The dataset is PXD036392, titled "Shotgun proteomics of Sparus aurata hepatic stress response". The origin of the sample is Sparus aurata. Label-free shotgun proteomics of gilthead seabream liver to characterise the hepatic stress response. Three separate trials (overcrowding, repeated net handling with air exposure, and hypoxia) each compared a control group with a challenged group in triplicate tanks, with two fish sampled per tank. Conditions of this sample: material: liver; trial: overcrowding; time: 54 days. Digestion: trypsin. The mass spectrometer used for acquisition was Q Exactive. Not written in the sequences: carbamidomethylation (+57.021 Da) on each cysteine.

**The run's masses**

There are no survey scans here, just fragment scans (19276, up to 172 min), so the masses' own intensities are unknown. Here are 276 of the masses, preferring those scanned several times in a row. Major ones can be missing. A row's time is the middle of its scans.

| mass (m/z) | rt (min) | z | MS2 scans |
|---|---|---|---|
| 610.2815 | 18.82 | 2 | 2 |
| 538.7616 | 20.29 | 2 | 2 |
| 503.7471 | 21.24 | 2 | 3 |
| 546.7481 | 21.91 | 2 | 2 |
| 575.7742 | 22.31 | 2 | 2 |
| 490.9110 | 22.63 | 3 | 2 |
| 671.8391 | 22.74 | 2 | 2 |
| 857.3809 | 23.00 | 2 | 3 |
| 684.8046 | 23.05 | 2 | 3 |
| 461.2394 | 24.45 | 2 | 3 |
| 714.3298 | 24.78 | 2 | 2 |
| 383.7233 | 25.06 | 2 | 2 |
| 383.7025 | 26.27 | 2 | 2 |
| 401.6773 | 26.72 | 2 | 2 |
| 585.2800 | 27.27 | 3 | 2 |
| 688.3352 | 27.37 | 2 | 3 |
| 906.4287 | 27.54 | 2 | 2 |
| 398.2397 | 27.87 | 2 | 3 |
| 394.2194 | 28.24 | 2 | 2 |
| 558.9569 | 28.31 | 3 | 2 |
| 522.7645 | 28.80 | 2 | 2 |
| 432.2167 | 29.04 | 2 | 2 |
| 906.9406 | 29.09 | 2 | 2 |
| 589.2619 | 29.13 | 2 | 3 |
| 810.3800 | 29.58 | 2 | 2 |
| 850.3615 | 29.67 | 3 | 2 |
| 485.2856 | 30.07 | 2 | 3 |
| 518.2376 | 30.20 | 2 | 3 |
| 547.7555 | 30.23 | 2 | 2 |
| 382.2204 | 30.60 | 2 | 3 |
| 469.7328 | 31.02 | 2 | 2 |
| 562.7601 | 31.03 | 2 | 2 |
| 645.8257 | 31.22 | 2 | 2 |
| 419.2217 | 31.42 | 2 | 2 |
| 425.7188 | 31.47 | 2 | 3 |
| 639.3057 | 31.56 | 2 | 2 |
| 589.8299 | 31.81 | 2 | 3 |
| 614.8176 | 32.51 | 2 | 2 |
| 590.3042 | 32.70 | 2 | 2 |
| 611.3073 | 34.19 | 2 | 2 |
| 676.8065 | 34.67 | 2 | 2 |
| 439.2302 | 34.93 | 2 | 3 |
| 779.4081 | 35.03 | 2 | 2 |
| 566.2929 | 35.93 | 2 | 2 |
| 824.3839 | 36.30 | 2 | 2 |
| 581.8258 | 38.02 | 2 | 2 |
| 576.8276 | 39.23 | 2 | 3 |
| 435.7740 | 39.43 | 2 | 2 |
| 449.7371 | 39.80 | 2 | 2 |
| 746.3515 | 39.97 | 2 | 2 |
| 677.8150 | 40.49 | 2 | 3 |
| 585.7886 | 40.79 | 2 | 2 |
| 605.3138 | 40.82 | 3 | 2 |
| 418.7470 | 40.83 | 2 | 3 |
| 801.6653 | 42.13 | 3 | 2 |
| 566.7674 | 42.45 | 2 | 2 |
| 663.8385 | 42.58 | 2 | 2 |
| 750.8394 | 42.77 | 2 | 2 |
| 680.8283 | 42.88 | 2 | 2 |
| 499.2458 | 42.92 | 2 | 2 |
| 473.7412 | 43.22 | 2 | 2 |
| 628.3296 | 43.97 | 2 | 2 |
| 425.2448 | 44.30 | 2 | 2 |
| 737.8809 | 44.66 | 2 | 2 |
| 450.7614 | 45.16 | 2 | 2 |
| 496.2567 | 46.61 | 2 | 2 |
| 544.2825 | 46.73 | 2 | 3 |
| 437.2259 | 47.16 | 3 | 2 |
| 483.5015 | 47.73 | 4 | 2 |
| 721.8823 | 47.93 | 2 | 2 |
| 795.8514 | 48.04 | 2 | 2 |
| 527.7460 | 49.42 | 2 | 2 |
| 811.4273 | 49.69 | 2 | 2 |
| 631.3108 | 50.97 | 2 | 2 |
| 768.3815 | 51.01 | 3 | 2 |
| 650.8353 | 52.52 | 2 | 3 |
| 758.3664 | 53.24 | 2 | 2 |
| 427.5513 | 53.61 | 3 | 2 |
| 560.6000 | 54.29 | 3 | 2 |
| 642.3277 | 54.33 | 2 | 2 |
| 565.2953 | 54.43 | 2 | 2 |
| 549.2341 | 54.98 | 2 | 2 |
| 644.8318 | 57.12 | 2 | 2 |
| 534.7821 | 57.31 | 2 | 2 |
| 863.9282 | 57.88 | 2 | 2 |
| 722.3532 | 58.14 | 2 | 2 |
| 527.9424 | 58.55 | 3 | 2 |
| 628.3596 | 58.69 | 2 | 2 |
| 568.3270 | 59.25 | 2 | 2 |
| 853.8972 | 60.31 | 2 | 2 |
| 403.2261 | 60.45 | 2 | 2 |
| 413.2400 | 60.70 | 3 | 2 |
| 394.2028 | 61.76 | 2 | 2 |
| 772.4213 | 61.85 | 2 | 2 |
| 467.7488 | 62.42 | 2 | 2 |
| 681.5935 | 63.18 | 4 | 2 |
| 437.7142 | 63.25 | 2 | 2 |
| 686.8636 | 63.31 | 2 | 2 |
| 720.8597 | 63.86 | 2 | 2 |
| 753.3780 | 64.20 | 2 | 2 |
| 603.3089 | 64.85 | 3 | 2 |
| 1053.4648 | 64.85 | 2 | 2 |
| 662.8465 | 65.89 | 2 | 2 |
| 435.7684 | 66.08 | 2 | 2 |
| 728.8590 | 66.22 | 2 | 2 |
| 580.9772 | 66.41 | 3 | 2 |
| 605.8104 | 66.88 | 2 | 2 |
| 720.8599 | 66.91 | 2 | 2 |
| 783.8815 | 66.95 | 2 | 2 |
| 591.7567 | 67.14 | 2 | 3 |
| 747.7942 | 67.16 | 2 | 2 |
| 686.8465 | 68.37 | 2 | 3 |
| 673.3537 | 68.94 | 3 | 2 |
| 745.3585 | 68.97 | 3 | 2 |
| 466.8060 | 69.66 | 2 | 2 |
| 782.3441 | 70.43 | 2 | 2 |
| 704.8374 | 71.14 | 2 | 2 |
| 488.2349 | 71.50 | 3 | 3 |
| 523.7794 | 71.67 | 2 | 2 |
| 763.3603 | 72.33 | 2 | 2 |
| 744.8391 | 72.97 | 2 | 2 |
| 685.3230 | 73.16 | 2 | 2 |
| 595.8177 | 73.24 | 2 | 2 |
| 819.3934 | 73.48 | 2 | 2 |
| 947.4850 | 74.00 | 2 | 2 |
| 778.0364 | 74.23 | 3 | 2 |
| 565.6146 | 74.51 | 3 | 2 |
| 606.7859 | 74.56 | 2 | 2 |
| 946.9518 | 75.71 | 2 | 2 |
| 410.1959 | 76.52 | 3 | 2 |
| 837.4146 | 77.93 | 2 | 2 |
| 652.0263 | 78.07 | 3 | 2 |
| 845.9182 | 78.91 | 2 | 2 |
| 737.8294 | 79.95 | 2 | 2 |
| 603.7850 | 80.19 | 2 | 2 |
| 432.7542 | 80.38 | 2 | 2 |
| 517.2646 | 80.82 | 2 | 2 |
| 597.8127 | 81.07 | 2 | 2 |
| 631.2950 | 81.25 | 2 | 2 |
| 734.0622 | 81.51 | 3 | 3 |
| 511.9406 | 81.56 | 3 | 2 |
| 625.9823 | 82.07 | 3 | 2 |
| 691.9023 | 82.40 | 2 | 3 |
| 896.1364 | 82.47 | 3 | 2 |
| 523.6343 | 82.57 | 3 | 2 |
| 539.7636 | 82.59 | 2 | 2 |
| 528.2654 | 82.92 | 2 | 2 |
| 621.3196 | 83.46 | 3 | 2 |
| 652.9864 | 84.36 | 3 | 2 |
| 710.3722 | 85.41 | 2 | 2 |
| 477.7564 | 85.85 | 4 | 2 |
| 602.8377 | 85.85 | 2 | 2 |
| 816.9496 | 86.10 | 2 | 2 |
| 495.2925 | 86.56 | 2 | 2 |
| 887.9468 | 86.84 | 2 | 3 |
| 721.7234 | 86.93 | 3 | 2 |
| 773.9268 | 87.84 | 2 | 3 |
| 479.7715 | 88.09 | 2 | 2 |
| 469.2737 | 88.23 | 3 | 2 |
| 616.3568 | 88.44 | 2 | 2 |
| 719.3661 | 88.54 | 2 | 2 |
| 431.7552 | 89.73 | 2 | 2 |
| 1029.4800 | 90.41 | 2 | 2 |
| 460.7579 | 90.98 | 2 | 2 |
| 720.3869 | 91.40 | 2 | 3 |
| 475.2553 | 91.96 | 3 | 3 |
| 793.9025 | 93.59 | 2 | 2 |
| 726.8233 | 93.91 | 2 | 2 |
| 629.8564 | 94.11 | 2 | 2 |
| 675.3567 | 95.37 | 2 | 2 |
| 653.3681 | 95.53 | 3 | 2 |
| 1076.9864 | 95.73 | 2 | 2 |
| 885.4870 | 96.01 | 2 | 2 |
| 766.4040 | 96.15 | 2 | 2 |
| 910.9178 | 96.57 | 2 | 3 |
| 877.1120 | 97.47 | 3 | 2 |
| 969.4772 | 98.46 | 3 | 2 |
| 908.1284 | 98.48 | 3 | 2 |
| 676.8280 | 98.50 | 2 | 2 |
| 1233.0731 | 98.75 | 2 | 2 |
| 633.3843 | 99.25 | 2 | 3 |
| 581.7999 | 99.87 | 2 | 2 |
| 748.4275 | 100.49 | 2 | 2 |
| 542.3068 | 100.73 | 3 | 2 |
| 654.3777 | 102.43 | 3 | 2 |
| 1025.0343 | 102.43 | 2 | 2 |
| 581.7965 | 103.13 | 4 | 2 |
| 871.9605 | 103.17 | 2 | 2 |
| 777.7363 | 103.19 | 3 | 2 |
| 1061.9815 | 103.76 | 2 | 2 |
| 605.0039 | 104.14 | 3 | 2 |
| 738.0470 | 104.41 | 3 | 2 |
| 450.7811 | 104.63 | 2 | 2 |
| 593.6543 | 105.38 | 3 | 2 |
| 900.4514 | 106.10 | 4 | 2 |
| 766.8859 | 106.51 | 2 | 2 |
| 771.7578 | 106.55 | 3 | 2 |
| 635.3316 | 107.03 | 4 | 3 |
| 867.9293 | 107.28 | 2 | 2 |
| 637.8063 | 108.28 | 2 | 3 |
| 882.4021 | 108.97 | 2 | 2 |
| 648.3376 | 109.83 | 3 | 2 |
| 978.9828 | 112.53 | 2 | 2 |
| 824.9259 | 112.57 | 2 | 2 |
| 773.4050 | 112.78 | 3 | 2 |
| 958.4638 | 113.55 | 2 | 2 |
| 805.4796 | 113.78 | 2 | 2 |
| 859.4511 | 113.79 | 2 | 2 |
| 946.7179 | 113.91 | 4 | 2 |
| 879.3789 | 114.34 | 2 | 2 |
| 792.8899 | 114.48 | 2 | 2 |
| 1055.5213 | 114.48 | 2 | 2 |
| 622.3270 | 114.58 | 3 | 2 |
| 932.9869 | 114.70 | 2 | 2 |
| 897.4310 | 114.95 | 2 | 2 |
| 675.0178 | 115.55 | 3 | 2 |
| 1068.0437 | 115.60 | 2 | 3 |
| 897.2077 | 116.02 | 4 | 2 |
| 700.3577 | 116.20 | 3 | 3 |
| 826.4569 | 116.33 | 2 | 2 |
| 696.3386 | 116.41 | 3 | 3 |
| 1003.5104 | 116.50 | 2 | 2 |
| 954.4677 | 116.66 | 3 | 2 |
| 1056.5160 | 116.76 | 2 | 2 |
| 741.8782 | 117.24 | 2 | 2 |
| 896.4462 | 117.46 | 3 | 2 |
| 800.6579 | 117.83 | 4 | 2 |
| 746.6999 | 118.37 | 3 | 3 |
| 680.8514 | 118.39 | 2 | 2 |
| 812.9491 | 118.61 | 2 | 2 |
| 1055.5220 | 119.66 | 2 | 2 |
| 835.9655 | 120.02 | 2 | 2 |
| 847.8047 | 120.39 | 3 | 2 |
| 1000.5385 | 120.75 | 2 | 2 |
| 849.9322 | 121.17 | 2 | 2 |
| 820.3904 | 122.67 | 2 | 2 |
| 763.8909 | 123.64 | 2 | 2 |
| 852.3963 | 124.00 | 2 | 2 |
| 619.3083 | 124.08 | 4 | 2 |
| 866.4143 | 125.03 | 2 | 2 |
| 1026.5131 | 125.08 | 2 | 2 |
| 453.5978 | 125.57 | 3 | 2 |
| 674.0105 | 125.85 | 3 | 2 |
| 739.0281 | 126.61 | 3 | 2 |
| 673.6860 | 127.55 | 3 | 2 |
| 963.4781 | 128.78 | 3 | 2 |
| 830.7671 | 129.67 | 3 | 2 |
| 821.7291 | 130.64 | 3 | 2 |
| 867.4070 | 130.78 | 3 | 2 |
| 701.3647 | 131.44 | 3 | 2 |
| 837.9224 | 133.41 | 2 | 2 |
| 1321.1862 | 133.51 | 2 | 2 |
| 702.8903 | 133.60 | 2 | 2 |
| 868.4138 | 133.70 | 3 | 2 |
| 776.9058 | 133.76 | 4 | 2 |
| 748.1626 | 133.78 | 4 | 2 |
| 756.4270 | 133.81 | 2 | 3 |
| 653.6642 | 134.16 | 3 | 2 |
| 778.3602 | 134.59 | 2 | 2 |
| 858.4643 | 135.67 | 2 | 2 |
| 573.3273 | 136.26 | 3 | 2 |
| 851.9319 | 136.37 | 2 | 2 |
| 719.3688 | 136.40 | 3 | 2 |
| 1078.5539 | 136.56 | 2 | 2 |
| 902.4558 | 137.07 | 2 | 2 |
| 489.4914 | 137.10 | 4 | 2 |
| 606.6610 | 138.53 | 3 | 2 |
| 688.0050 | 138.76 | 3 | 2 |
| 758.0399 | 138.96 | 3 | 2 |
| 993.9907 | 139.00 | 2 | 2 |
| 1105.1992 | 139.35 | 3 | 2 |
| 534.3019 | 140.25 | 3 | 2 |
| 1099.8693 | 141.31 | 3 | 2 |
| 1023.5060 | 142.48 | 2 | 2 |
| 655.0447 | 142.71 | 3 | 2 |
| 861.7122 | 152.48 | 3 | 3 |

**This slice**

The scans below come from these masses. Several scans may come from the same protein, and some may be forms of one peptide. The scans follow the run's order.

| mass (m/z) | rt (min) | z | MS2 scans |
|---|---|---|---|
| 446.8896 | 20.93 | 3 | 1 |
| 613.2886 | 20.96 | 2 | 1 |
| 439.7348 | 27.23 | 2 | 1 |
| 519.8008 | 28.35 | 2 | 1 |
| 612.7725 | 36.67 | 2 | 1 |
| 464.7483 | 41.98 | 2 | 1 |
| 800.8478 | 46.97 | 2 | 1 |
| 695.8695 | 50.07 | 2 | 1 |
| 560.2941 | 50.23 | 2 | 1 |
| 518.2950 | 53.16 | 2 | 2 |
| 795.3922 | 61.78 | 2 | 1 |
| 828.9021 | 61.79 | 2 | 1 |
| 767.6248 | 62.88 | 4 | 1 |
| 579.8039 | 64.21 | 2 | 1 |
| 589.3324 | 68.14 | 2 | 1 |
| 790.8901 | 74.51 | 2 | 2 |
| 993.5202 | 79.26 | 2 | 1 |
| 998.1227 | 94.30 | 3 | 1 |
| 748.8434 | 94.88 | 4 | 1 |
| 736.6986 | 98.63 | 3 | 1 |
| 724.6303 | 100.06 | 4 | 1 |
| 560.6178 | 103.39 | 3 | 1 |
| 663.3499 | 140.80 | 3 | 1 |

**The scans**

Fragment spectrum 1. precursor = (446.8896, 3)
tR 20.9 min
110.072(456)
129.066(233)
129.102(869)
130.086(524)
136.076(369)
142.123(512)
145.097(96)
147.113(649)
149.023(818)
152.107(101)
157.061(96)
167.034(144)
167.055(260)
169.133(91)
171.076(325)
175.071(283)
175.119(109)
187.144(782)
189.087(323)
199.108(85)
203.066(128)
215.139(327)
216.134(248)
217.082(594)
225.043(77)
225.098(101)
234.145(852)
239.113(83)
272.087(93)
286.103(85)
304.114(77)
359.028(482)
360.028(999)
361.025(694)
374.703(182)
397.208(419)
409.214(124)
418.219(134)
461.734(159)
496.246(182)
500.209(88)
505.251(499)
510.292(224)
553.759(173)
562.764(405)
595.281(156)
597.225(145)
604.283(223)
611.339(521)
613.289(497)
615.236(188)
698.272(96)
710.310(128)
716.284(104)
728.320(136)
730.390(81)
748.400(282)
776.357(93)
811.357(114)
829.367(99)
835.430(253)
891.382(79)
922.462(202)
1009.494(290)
Peptide: ITDSSSHTLYSK, confident, 99%
Protein: Transmembrane p24 trafficking protein 10 (TMED10, A0A671V0H8)
Assigned peaks: 147.113 (y1), 234.145 (y2), 397.208 (y3), 199.108 (y3^2), 510.292 (y4), 611.339 (y5), 748.400 (y6), 374.703 (y6^2), 835.430 (y7), 418.219 (y7^2), 922.462 (y8), 461.734 (y8^2), 1009.494 (y9), 505.251 (y9^2), 562.764 (y10^2), 613.289 (y11^2), 215.139 (b2), 728.320 (b7), 829.367 (b8), 129.102 (y1-H2O), 130.086 (y1-NH3), 216.134 (y2-H2O), 730.390 (y6-H2O), 409.214 (y7-H2O^2), 496.246 (y9-H2O^2), 553.759 (y10-H2O^2), 604.283 (y11-H2O^2), 710.310 (b7-H2O), 811.357 (b8-H2O), 187.144 (a2), 157.061 (int(SS-H2O)), 175.071 (int(SS)), 189.087 (int(TD-CO)), 203.066 (int(DS)), 217.082 (int(TD)), 225.098 (int(SH)), 239.113 (int(HT)), 286.103 (int(TDS-H2O)), 304.114 (int(TDS)), 110.072 (imm(H)), 136.076 (imm(Y))

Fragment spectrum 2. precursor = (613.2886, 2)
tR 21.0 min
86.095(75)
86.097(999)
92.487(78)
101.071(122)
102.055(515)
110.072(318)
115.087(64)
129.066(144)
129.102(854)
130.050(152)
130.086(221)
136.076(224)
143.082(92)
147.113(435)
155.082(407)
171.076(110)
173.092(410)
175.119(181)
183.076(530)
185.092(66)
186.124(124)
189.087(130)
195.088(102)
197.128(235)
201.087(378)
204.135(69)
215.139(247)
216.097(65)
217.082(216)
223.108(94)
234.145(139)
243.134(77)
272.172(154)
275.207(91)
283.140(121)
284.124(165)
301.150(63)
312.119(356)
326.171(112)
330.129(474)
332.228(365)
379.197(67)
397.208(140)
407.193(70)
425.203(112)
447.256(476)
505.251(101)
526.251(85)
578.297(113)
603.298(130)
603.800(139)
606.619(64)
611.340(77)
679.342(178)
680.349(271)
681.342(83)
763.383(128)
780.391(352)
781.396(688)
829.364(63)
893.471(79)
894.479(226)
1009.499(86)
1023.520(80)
Relative to scan 1, this peptide measures about 113.08 Da lighter. Shared peaks include that scan's y1, y2, y3, y5, y9 and y9^2.
Peptide: TDSSSHTLYSK, leaning, 75%
Protein: Transmembrane p24 trafficking protein 10 (TMED10, A0A671V0H8), if the peptide is right
Assigned peaks: 147.113 (y1), 234.145 (y2), 397.208 (y3), 611.340 (y5), 1009.499 (y9), 505.251 (y9^2), 217.082 (b2), 829.364 (b8), 129.102 (y1-H2O), 130.086 (y1-NH3), 379.197 (y3-H2O), 189.087 (a2), 86.097 (imm(L/I)), 110.072 (imm(H)), 136.076 (imm(Y))

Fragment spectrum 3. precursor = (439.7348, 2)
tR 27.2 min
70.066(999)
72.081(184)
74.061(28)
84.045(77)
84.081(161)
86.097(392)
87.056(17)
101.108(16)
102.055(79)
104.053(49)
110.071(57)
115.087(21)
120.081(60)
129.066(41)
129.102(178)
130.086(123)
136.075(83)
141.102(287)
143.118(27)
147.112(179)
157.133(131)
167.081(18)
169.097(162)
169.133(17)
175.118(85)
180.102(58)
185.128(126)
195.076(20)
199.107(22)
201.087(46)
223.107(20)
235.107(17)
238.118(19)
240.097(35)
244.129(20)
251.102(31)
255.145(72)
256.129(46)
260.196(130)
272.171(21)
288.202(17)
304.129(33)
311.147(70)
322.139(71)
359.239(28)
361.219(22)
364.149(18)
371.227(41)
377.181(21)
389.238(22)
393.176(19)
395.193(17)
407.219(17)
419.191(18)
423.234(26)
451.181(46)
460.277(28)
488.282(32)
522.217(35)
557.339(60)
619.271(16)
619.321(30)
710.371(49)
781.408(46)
Peptide: PASYAEIK, confident, 99%
Protein: Glyceraldehyde-3-phosphate dehydrogenase (GAPDHS, A0A671WFH9)
Assigned peaks: 147.112 (y1), 260.196 (y2), 389.238 (y3), 460.277 (y4), 710.371 (y6), 781.408 (y7), 169.097 (b2), 256.129 (b3), 419.191 (b4), 619.271 (b6), 129.102 (y1-H2O), 130.086 (y1-NH3), 371.227 (y3-H2O), 238.118 (b3-H2O), 141.102 (a2), 201.087 (int(AE)), 223.107 (int(SY-CO)), 235.107 (int(YA)), 251.102 (int(SY)), 304.129 (int(ASY-H2O)), 322.139 (int(ASY)), 364.149 (int(YAE)), 393.176 (int(ASYA)), 451.181 (int(SYAE)), 70.066 (imm(P)), 84.045 (imm(E-H2O)), 84.081 (imm(K-NH3)), 86.097 (imm(L/I)), 101.108 (imm(K)), 102.055 (imm(E)), 136.075 (imm(Y))

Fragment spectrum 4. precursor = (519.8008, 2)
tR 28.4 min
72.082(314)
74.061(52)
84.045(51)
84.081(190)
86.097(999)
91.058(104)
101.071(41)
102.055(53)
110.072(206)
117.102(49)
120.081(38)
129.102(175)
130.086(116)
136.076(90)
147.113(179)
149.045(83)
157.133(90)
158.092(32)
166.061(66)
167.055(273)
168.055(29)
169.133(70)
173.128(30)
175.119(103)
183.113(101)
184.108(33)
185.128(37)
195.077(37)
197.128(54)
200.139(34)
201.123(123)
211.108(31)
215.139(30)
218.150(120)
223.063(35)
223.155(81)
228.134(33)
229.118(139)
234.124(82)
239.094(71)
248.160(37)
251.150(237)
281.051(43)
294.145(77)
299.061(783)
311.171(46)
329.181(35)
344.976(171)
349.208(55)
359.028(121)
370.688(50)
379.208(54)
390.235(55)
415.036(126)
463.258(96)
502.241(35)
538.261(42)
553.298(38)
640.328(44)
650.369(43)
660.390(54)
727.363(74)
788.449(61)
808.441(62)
Peptide: LHQISLEAK, confident, 99%
Protein: AB hydrolase-1 domain-containing protein (A0A671WL38)
Assigned peaks: 147.113 (y1), 218.150 (y2), 660.390 (y6), 788.449 (y7), 463.258 (y8^2), 251.150 (b2), 379.208 (b3), 129.102 (y1-H2O), 130.086 (y1-NH3), 200.139 (y2-H2O), 201.123 (y2-NH3), 329.181 (y3-H2O), 223.155 (a2), 84.045 (imm(E-H2O)), 84.081 (imm(K-NH3)), 86.097 (imm(L/I)), 101.071 (imm(Q)), 102.055 (imm(E)), 110.072 (imm(H))
Apparently also in the isolation window: NPVSSYSGVK/2 at m/z 519.27, with 311.171 (b3), 390.235 (y4), 553.298 (y5), 640.328 (y6), 727.363 (y7)

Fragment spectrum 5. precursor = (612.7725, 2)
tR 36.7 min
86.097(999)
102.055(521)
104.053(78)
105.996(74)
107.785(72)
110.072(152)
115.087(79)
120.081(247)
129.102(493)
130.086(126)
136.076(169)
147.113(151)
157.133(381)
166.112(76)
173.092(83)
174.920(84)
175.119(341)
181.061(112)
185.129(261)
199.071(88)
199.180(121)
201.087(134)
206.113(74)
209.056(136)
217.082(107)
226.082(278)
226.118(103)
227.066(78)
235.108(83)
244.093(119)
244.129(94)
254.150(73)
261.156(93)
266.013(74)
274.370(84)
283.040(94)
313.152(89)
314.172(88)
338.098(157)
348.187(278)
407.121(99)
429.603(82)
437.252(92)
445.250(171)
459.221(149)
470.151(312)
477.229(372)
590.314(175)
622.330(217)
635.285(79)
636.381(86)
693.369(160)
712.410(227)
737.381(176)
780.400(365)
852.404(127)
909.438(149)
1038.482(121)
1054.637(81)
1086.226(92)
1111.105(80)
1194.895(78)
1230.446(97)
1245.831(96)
Peptide: ENEDFIESNK, confident, 99%
Protein: Hephaestin (CP, A0A671YT73)
Assigned peaks: 147.113 (y1), 261.156 (y2), 348.187 (y3), 477.229 (y4), 590.314 (y5), 737.381 (y6), 852.404 (y7), 244.093 (b2), 129.102 (y1-H2O), 130.086 (y1-NH3), 244.129 (y2-NH3), 459.221 (y4-H2O), 226.082 (b2-H2O), 227.066 (b2-NH3), 470.151 (b4-H2O), 102.055 (a1), 199.071 (int(ES-H2O)), 217.082 (int(ES)), 86.097 (imm(L/I)), 120.081 (imm(F))
Apparently also in the isolation window: LAEESANAYVR/2 at m/z 611.81, with 175.119 (y1), 185.129 (b2), 314.172 (b3), 437.252 (y3), 622.330 (y5), 693.369 (y6), 780.400 (y7), 909.438 (y8), 1038.482 (y9)

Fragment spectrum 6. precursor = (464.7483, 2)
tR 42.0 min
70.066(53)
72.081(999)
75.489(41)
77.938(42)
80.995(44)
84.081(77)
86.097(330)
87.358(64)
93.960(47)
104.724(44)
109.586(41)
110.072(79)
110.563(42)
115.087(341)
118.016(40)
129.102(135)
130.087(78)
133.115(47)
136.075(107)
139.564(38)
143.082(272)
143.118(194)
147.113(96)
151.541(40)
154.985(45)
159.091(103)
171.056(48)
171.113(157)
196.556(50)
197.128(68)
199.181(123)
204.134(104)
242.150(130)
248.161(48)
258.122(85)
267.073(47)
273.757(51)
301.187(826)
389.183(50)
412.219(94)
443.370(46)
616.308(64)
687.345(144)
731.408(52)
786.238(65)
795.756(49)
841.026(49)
Peptide: AAVAWEPGK, confident, 99%
Protein: Alcohol dehydrogenase class-3 (P79896)
Assigned peaks: 147.113 (y1), 204.134 (y2), 301.187 (y3), 616.308 (y5), 687.345 (y6), 143.082 (b2), 242.150 (b3), 129.102 (y1-H2O), 130.087 (y1-NH3), 412.219 (y4-H2O), 115.087 (a2), 143.118 (int(AV-CO)), 171.113 (int(AV)), 258.122 (int(AW)), 70.066 (imm(P)), 72.081 (imm(V)), 84.081 (imm(K-NH3)), 159.091 (imm(W))

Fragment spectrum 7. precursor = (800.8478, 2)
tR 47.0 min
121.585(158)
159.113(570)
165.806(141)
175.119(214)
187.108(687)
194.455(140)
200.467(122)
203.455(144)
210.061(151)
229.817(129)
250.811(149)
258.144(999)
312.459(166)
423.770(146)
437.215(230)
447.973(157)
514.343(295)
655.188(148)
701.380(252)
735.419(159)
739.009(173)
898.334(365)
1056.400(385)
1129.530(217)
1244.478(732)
Peptide: SVAVSTGTGECDFDR, confident, 99%
Protein: GMP reductase (GMPR2, A0A671UPA9)
Assigned peaks: 175.119 (y1), 437.215 (y3), 898.334 (y7), 1056.400 (y9), 1244.478 (y11), 187.108 (b2), 258.144 (b3), 159.113 (a2)

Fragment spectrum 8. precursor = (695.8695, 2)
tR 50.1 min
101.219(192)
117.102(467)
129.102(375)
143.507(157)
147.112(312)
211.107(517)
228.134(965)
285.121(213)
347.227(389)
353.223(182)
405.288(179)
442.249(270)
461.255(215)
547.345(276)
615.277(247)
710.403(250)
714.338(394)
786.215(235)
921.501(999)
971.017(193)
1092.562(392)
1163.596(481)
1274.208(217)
Peptide: VQAGNPNYTVSLK, confident, 99%
Protein: AP complex subunit beta (AP1B1, A0A671V489)
Assigned peaks: 147.112 (y1), 347.227 (y3), 547.345 (y5), 710.403 (y6), 921.501 (y8), 461.255 (y8^2), 1092.562 (y10), 1163.596 (y11), 228.134 (b2), 129.102 (y1-H2O), 211.107 (b2-NH3)

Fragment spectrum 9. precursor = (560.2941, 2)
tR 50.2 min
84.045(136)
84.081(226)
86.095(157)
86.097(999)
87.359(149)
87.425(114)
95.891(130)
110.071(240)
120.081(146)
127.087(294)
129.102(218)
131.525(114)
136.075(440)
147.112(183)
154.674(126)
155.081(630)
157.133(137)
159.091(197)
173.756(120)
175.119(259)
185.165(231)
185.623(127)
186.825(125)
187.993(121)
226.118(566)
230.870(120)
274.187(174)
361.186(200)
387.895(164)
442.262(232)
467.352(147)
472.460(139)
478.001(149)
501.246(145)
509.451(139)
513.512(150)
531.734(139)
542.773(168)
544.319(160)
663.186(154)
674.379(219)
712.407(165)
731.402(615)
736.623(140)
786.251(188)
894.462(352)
Peptide: GPAYGLSAEVR, confident, 99%
Protein: Calponin (CNN3, A0A671X878)
Assigned peaks: 175.119 (y1), 274.187 (y2), 674.379 (y6), 731.402 (y7), 894.462 (y8), 155.081 (b2), 226.118 (b3), 127.087 (a2), 84.045 (imm(E-H2O)), 86.097 (imm(L/I)), 136.075 (imm(Y))

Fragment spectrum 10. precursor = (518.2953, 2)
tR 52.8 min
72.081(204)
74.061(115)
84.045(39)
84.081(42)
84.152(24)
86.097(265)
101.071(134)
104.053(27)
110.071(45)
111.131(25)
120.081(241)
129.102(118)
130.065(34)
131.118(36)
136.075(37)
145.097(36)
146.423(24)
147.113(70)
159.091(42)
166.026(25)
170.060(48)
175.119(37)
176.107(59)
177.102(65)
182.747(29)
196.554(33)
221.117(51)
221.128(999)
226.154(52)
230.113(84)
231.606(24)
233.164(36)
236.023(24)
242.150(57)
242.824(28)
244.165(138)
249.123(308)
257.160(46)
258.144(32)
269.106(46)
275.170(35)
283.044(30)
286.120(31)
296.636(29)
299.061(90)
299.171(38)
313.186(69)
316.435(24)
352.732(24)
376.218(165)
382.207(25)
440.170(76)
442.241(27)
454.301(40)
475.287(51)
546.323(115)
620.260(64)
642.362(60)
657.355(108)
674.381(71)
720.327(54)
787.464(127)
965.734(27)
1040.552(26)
Peptide: TFIQAVTQK, confident, 99%
Protein: Thymidine phosphorylase (TYMP, A0A671W724)
Assigned peaks: 147.113 (y1), 275.170 (y2), 376.218 (y3), 475.287 (y4), 546.323 (y5), 674.381 (y6), 787.464 (y7), 249.123 (b2), 129.102 (y1-H2O), 257.160 (y2-H2O), 258.144 (y2-NH3), 657.355 (y6-NH3), 642.362 (b6-H2O), 74.061 (a1), 221.128 (a2), 230.113 (int(TQ)), 242.150 (int(IQ)), 299.171 (int(QAV)), 313.186 (int(IQA)), 72.081 (imm(V)), 84.045 (imm(Q-NH3)), 84.081 (imm(K-NH3)), 86.097 (imm(L/I)), 101.071 (imm(Q)), 120.081 (imm(F))

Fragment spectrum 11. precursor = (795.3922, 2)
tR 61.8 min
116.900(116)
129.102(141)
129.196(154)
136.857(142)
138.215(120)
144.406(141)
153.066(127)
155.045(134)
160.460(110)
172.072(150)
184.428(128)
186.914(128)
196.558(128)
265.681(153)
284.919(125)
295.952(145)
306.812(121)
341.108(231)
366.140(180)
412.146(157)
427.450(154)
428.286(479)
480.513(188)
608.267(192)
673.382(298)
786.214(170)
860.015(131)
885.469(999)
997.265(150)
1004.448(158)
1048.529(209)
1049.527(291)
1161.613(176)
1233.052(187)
Peptide: GNEGALYPDGTSPALK, fairly confident, 90%
Protein: Hephaestin (CP, A0A671YT73)
Assigned peaks: 428.286 (y4), 673.382 (y7), 885.469 (y9), 1048.529 (y10), 1161.613 (y11), 172.072 (b2), 129.102 (y1-H2O), 155.045 (b2-NH3), 341.108 (b4-NH3), 412.146 (b5-NH3)

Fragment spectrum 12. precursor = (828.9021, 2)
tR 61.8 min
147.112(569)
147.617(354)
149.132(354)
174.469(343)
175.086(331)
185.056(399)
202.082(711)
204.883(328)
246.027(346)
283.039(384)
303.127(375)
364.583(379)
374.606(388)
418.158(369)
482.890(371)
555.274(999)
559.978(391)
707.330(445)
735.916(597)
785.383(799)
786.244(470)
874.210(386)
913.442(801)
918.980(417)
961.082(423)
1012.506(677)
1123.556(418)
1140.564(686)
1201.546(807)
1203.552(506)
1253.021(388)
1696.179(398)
Peptide: SNTDVQVQMVSYSAK, confident, 99%
Protein: AB hydrolase-1 domain-containing protein (A0A671WL38)
Assigned peaks: 147.112 (y1), 555.274 (y5), 785.383 (y7), 913.442 (y8), 1012.506 (y9), 1140.564 (y10), 202.082 (b2), 303.127 (b3), 418.158 (b4), 1123.556 (y10-NH3), 185.056 (b2-NH3)

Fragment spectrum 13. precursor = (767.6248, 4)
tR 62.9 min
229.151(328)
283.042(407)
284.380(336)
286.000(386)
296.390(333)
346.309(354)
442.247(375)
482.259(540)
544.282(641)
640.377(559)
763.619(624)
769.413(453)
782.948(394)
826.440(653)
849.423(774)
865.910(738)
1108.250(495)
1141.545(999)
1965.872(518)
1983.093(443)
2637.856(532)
Peptide: RLQIEEGAEDPVAVDVSEQQNGSEDKPK, tentative, 60%
Protein: EF-hand domain family, member D2 (EFHD2, A0A671TVG7), if the peptide is right
Assigned peaks: 865.910 (y16^2), 640.377 (b5), 769.413 (b6), 826.440 (b7), 1141.545 (b10), 482.259 (int(PVAVD))

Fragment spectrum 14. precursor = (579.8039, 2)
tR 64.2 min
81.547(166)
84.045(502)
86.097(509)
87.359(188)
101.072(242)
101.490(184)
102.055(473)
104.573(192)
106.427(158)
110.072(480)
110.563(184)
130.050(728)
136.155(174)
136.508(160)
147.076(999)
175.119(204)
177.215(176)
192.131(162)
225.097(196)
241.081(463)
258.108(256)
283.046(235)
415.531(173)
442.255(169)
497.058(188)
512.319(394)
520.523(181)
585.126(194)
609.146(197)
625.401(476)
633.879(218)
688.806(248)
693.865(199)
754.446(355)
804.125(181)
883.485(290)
Peptide: RLEILEEEQ, confident, 99%
Protein: Ubiquitin carboxyl-terminal hydrolase (USP14, A0A671Y160)
Assigned peaks: 147.076 (y1), 512.319 (b4), 625.401 (b5), 754.446 (b6), 883.485 (b7), 130.050 (y1-NH3), 258.108 (y2-H2O), 84.045 (imm(E-H2O)), 86.097 (imm(L/I)), 101.072 (imm(Q)), 102.055 (imm(E))

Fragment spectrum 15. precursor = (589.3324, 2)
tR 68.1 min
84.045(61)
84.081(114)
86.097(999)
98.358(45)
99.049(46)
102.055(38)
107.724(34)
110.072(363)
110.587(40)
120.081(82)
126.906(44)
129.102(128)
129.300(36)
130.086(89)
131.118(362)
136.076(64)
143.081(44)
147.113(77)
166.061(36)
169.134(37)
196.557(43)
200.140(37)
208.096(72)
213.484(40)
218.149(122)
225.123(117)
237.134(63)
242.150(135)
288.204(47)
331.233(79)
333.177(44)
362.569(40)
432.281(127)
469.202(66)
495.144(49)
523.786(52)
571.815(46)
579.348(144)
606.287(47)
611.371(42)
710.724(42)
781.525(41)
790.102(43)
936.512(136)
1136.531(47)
Peptide: LQGSNVFTIAK, confident, 99%
Protein: AP complex subunit beta (AP1B1, A0A671V489)
Assigned peaks: 147.113 (y1), 218.149 (y2), 331.233 (y3), 432.281 (y4), 579.348 (y5), 936.512 (y9), 242.150 (b2), 129.102 (y1-H2O), 130.086 (y1-NH3), 200.140 (y2-H2O), 523.786 (y10-H2O^2), 225.123 (b2-NH3), 84.045 (imm(Q-NH3)), 84.081 (imm(K-NH3)), 86.097 (imm(L/I)), 120.081 (imm(F))

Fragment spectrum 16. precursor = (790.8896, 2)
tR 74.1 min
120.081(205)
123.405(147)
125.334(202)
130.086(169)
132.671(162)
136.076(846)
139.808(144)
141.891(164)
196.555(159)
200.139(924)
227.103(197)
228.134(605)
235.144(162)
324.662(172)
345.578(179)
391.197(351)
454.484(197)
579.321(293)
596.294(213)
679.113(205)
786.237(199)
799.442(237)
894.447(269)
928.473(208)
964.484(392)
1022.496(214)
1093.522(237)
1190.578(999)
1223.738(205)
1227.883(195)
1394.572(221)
Peptide: NLYPEANAEYLQR, fairly confident, 90%
Protein: STEAP family member 4 (STEAP4, A0A671TTR3)
Assigned peaks: 579.321 (y4), 964.484 (y8), 1093.522 (y9), 1190.578 (y10), 228.134 (b2), 391.197 (b3), 200.139 (a2), 227.103 (int(PE)), 136.076 (imm(Y))

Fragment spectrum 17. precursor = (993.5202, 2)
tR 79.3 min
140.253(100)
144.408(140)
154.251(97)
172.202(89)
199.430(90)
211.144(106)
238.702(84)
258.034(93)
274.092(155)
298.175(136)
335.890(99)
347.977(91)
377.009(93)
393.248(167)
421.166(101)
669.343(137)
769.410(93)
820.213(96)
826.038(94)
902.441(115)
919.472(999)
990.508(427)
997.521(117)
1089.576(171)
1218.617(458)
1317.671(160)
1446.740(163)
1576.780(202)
Peptide: PLSIEEVEVAPPNAHEVR, fairly confident, 90%
Protein: Alcohol dehydrogenase class-3 (P79896)
Assigned peaks: 919.472 (y8), 990.508 (y9), 1089.576 (y10), 1218.617 (y11), 211.144 (b2), 298.175 (b3), 669.343 (b6), 1446.740 (b14), 902.441 (y8-NH3), 393.248 (b4-H2O)

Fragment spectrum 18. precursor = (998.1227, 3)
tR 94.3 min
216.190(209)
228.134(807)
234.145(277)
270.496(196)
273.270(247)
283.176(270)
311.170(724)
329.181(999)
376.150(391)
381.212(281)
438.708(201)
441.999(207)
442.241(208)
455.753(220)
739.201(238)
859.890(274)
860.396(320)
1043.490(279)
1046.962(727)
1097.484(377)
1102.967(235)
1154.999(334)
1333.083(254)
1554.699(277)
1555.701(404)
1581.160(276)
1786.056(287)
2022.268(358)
Peptide: INTLNQDTPYDYGSVMHYHQYAFSK, fairly confident, 90%
Protein: Metalloendopeptidase (LOC115586111, A0A671X9Q6)
Assigned peaks: 234.145 (y2), 381.212 (y3), 1043.490 (y8), 1554.699 (y13), 1046.962 (y17^2), 1097.484 (y18^2), 1154.999 (y19^2), 228.134 (b2), 329.181 (b3), 311.170 (b3-H2O), 376.150 (int(PYD)), 1555.701 (y13 isotope)

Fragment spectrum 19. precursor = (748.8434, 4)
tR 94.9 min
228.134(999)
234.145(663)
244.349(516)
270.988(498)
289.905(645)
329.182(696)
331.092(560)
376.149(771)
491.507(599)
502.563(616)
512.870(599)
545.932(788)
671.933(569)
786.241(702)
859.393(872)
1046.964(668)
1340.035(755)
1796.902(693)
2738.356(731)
The same neutral mass as scan 18, in a different charge state. Recurring here: that scan's b2, b3, y2 and y17^2.
Peptide: INTLNQDTPYDYGSVMHYHQYAFSK, tentative, 60%
Protein: Metalloendopeptidase (LOC115586111, A0A671X9Q6), if the peptide is right
Assigned peaks: 234.145 (y2), 859.393 (y14^2), 1046.964 (y17^2), 228.134 (b2), 329.182 (b3), 376.149 (int(PYD))

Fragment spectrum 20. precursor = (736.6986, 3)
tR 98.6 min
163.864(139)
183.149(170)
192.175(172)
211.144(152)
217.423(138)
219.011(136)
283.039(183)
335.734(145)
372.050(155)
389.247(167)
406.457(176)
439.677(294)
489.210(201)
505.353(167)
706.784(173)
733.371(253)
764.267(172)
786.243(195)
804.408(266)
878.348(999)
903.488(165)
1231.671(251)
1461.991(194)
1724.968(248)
Peptide: FKPGDTVIPLYVPQCGECK, tentative, 60%
Protein: Alcohol dehydrogenase class-3 (P79896), if the peptide is right
Assigned peaks: 878.348 (y7), 439.677 (y7^2), 489.210 (y8^2), 1231.671 (b11), 764.267 (y6-NH3)

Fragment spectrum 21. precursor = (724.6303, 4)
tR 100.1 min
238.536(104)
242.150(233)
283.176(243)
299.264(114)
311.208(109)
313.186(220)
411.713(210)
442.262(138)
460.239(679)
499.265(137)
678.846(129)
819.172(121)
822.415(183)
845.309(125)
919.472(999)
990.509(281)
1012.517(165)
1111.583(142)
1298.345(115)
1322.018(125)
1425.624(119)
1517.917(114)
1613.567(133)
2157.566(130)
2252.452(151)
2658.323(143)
Peptide: AAVAWEPGKPLSIEEVEVAPPNAHEVR, tentative, 60%
Protein: Alcohol dehydrogenase class-3 (P79896), if the peptide is right
Assigned peaks: 822.415 (y7), 411.713 (y7^2), 919.472 (y8), 460.239 (y8^2), 990.509 (y9), 242.150 (b3), 313.186 (b4), 499.265 (b5), 283.176 (int(PGK))

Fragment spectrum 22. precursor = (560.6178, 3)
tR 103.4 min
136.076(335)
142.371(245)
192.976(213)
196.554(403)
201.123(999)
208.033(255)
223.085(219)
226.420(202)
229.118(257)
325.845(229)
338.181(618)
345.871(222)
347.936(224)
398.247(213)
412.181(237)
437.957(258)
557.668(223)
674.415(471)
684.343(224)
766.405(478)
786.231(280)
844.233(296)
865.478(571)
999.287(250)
Peptide: DLSAAGYHVLSIDYR, fairly confident, 90%
Protein: AB hydrolase-1 domain-containing protein (A0A671WL38)
Assigned peaks: 338.181 (y2), 766.405 (y6), 865.478 (y7), 229.118 (b2), 201.123 (a2), 136.076 (imm(Y))

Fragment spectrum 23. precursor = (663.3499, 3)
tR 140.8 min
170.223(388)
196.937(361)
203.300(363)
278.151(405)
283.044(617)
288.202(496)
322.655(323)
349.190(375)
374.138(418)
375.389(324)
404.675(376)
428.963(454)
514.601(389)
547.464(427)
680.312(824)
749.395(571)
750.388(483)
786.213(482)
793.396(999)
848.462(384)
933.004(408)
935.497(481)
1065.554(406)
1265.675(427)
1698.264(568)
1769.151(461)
Peptide: VIAEHQAVSFLLAEMAMK, fairly confident, 90%
Protein: Medium-chain specific acyl-CoA dehydrogenase, mitochondrial (ACADM, A0A671WIF2)
Assigned peaks: 278.151 (y2), 349.190 (y3), 680.312 (y6), 793.396 (y7), 749.395 (b7), 848.462 (b8), 935.497 (b9)

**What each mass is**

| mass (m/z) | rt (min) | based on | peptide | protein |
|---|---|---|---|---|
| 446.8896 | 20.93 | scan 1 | ITDSSSHTLYSK | TMED10 |
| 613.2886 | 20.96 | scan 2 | TDSSSHTLYSK (uncertain) | TMED10, if the peptide is right |
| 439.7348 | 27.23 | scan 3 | PASYAEIK | GAPDHS |
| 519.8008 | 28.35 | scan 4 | LHQISLEAK | AB hydrolase-1 domain-containing protein (A0A671WL38) |
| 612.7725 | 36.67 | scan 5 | ENEDFIESNK | Hephaestin (A0A671YT73) |
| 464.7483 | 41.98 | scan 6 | AAVAWEPGK | Alcohol dehydrogenase class-3 (P79896) |
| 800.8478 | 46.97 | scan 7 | SVAVSTGTGECDFDR | GMPR2 |
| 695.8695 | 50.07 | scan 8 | VQAGNPNYTVSLK | AP1B1 |
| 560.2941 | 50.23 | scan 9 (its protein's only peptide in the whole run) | GPAYGLSAEVR | CNN3 (rests on one peptide) |
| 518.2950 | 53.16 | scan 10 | TFIQAVTQK | TYMP |
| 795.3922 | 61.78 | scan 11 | GNEGALYPDGTSPALK | Hephaestin (A0A671YT73) |
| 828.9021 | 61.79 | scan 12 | SNTDVQVQMVSYSAK | AB hydrolase-1 domain-containing protein (A0A671WL38) |
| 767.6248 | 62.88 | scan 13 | RLQIEEGAEDPVAVDVSEQQNGSEDKPK (uncertain) | EFHD2, if the peptide is right |
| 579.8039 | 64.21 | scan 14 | RLEILEEEQ | USP14 |
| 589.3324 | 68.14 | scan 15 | LQGSNVFTIAK | AP1B1 |
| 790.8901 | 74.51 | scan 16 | NLYPEANAEYLQR | STEAP4 |
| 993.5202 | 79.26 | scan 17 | PLSIEEVEVAPPNAHEVR | Alcohol dehydrogenase class-3 (P79896) |
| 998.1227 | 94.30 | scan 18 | INTLNQDTPYDYGSVMHYHQYAFSK | Metalloendopeptidase (A0A671X9Q6) |
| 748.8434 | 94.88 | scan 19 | INTLNQDTPYDYGSVMHYHQYAFSK (uncertain) | Metalloendopeptidase (A0A671X9Q6), if the peptide is right |
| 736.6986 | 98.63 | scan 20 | FKPGDTVIPLYVPQCGECK (uncertain) | Alcohol dehydrogenase class-3 (P79896), if the peptide is right |
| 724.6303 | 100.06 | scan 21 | AAVAWEPGKPLSIEEVEVAPPNAHEVR (uncertain) | Alcohol dehydrogenase class-3 (P79896), if the peptide is right |
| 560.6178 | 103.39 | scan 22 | DLSAAGYHVLSIDYR | AB hydrolase-1 domain-containing protein (A0A671WL38) |
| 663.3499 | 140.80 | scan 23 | VIAEHQAVSFLLAEMAMK | ACADM |

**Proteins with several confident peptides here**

- Scans 4, 12 and 22: 3 peptides of AB hydrolase-1 domain-containing protein (A0A671WL38). These scans cover residues 43-57, 195-203 and 206-220 of its 247 residues.
- Scans 5 and 11: 2 peptides of Hephaestin (CP, A0A671YT73). These scans cover residues 133-148 and 253-262 of its 1095 residues.
- Scans 6 and 17: 2 peptides of Alcohol dehydrogenase class-3 (P79896). These scans cover residues 12-38 of its 376 residues. Scans 20 and 21 may belong here too.
- Scans 8 and 15: 2 peptides of AP complex subunit beta (AP1B1, A0A671V489). These scans cover residues 933-943 and 970-982 of its 1002 residues.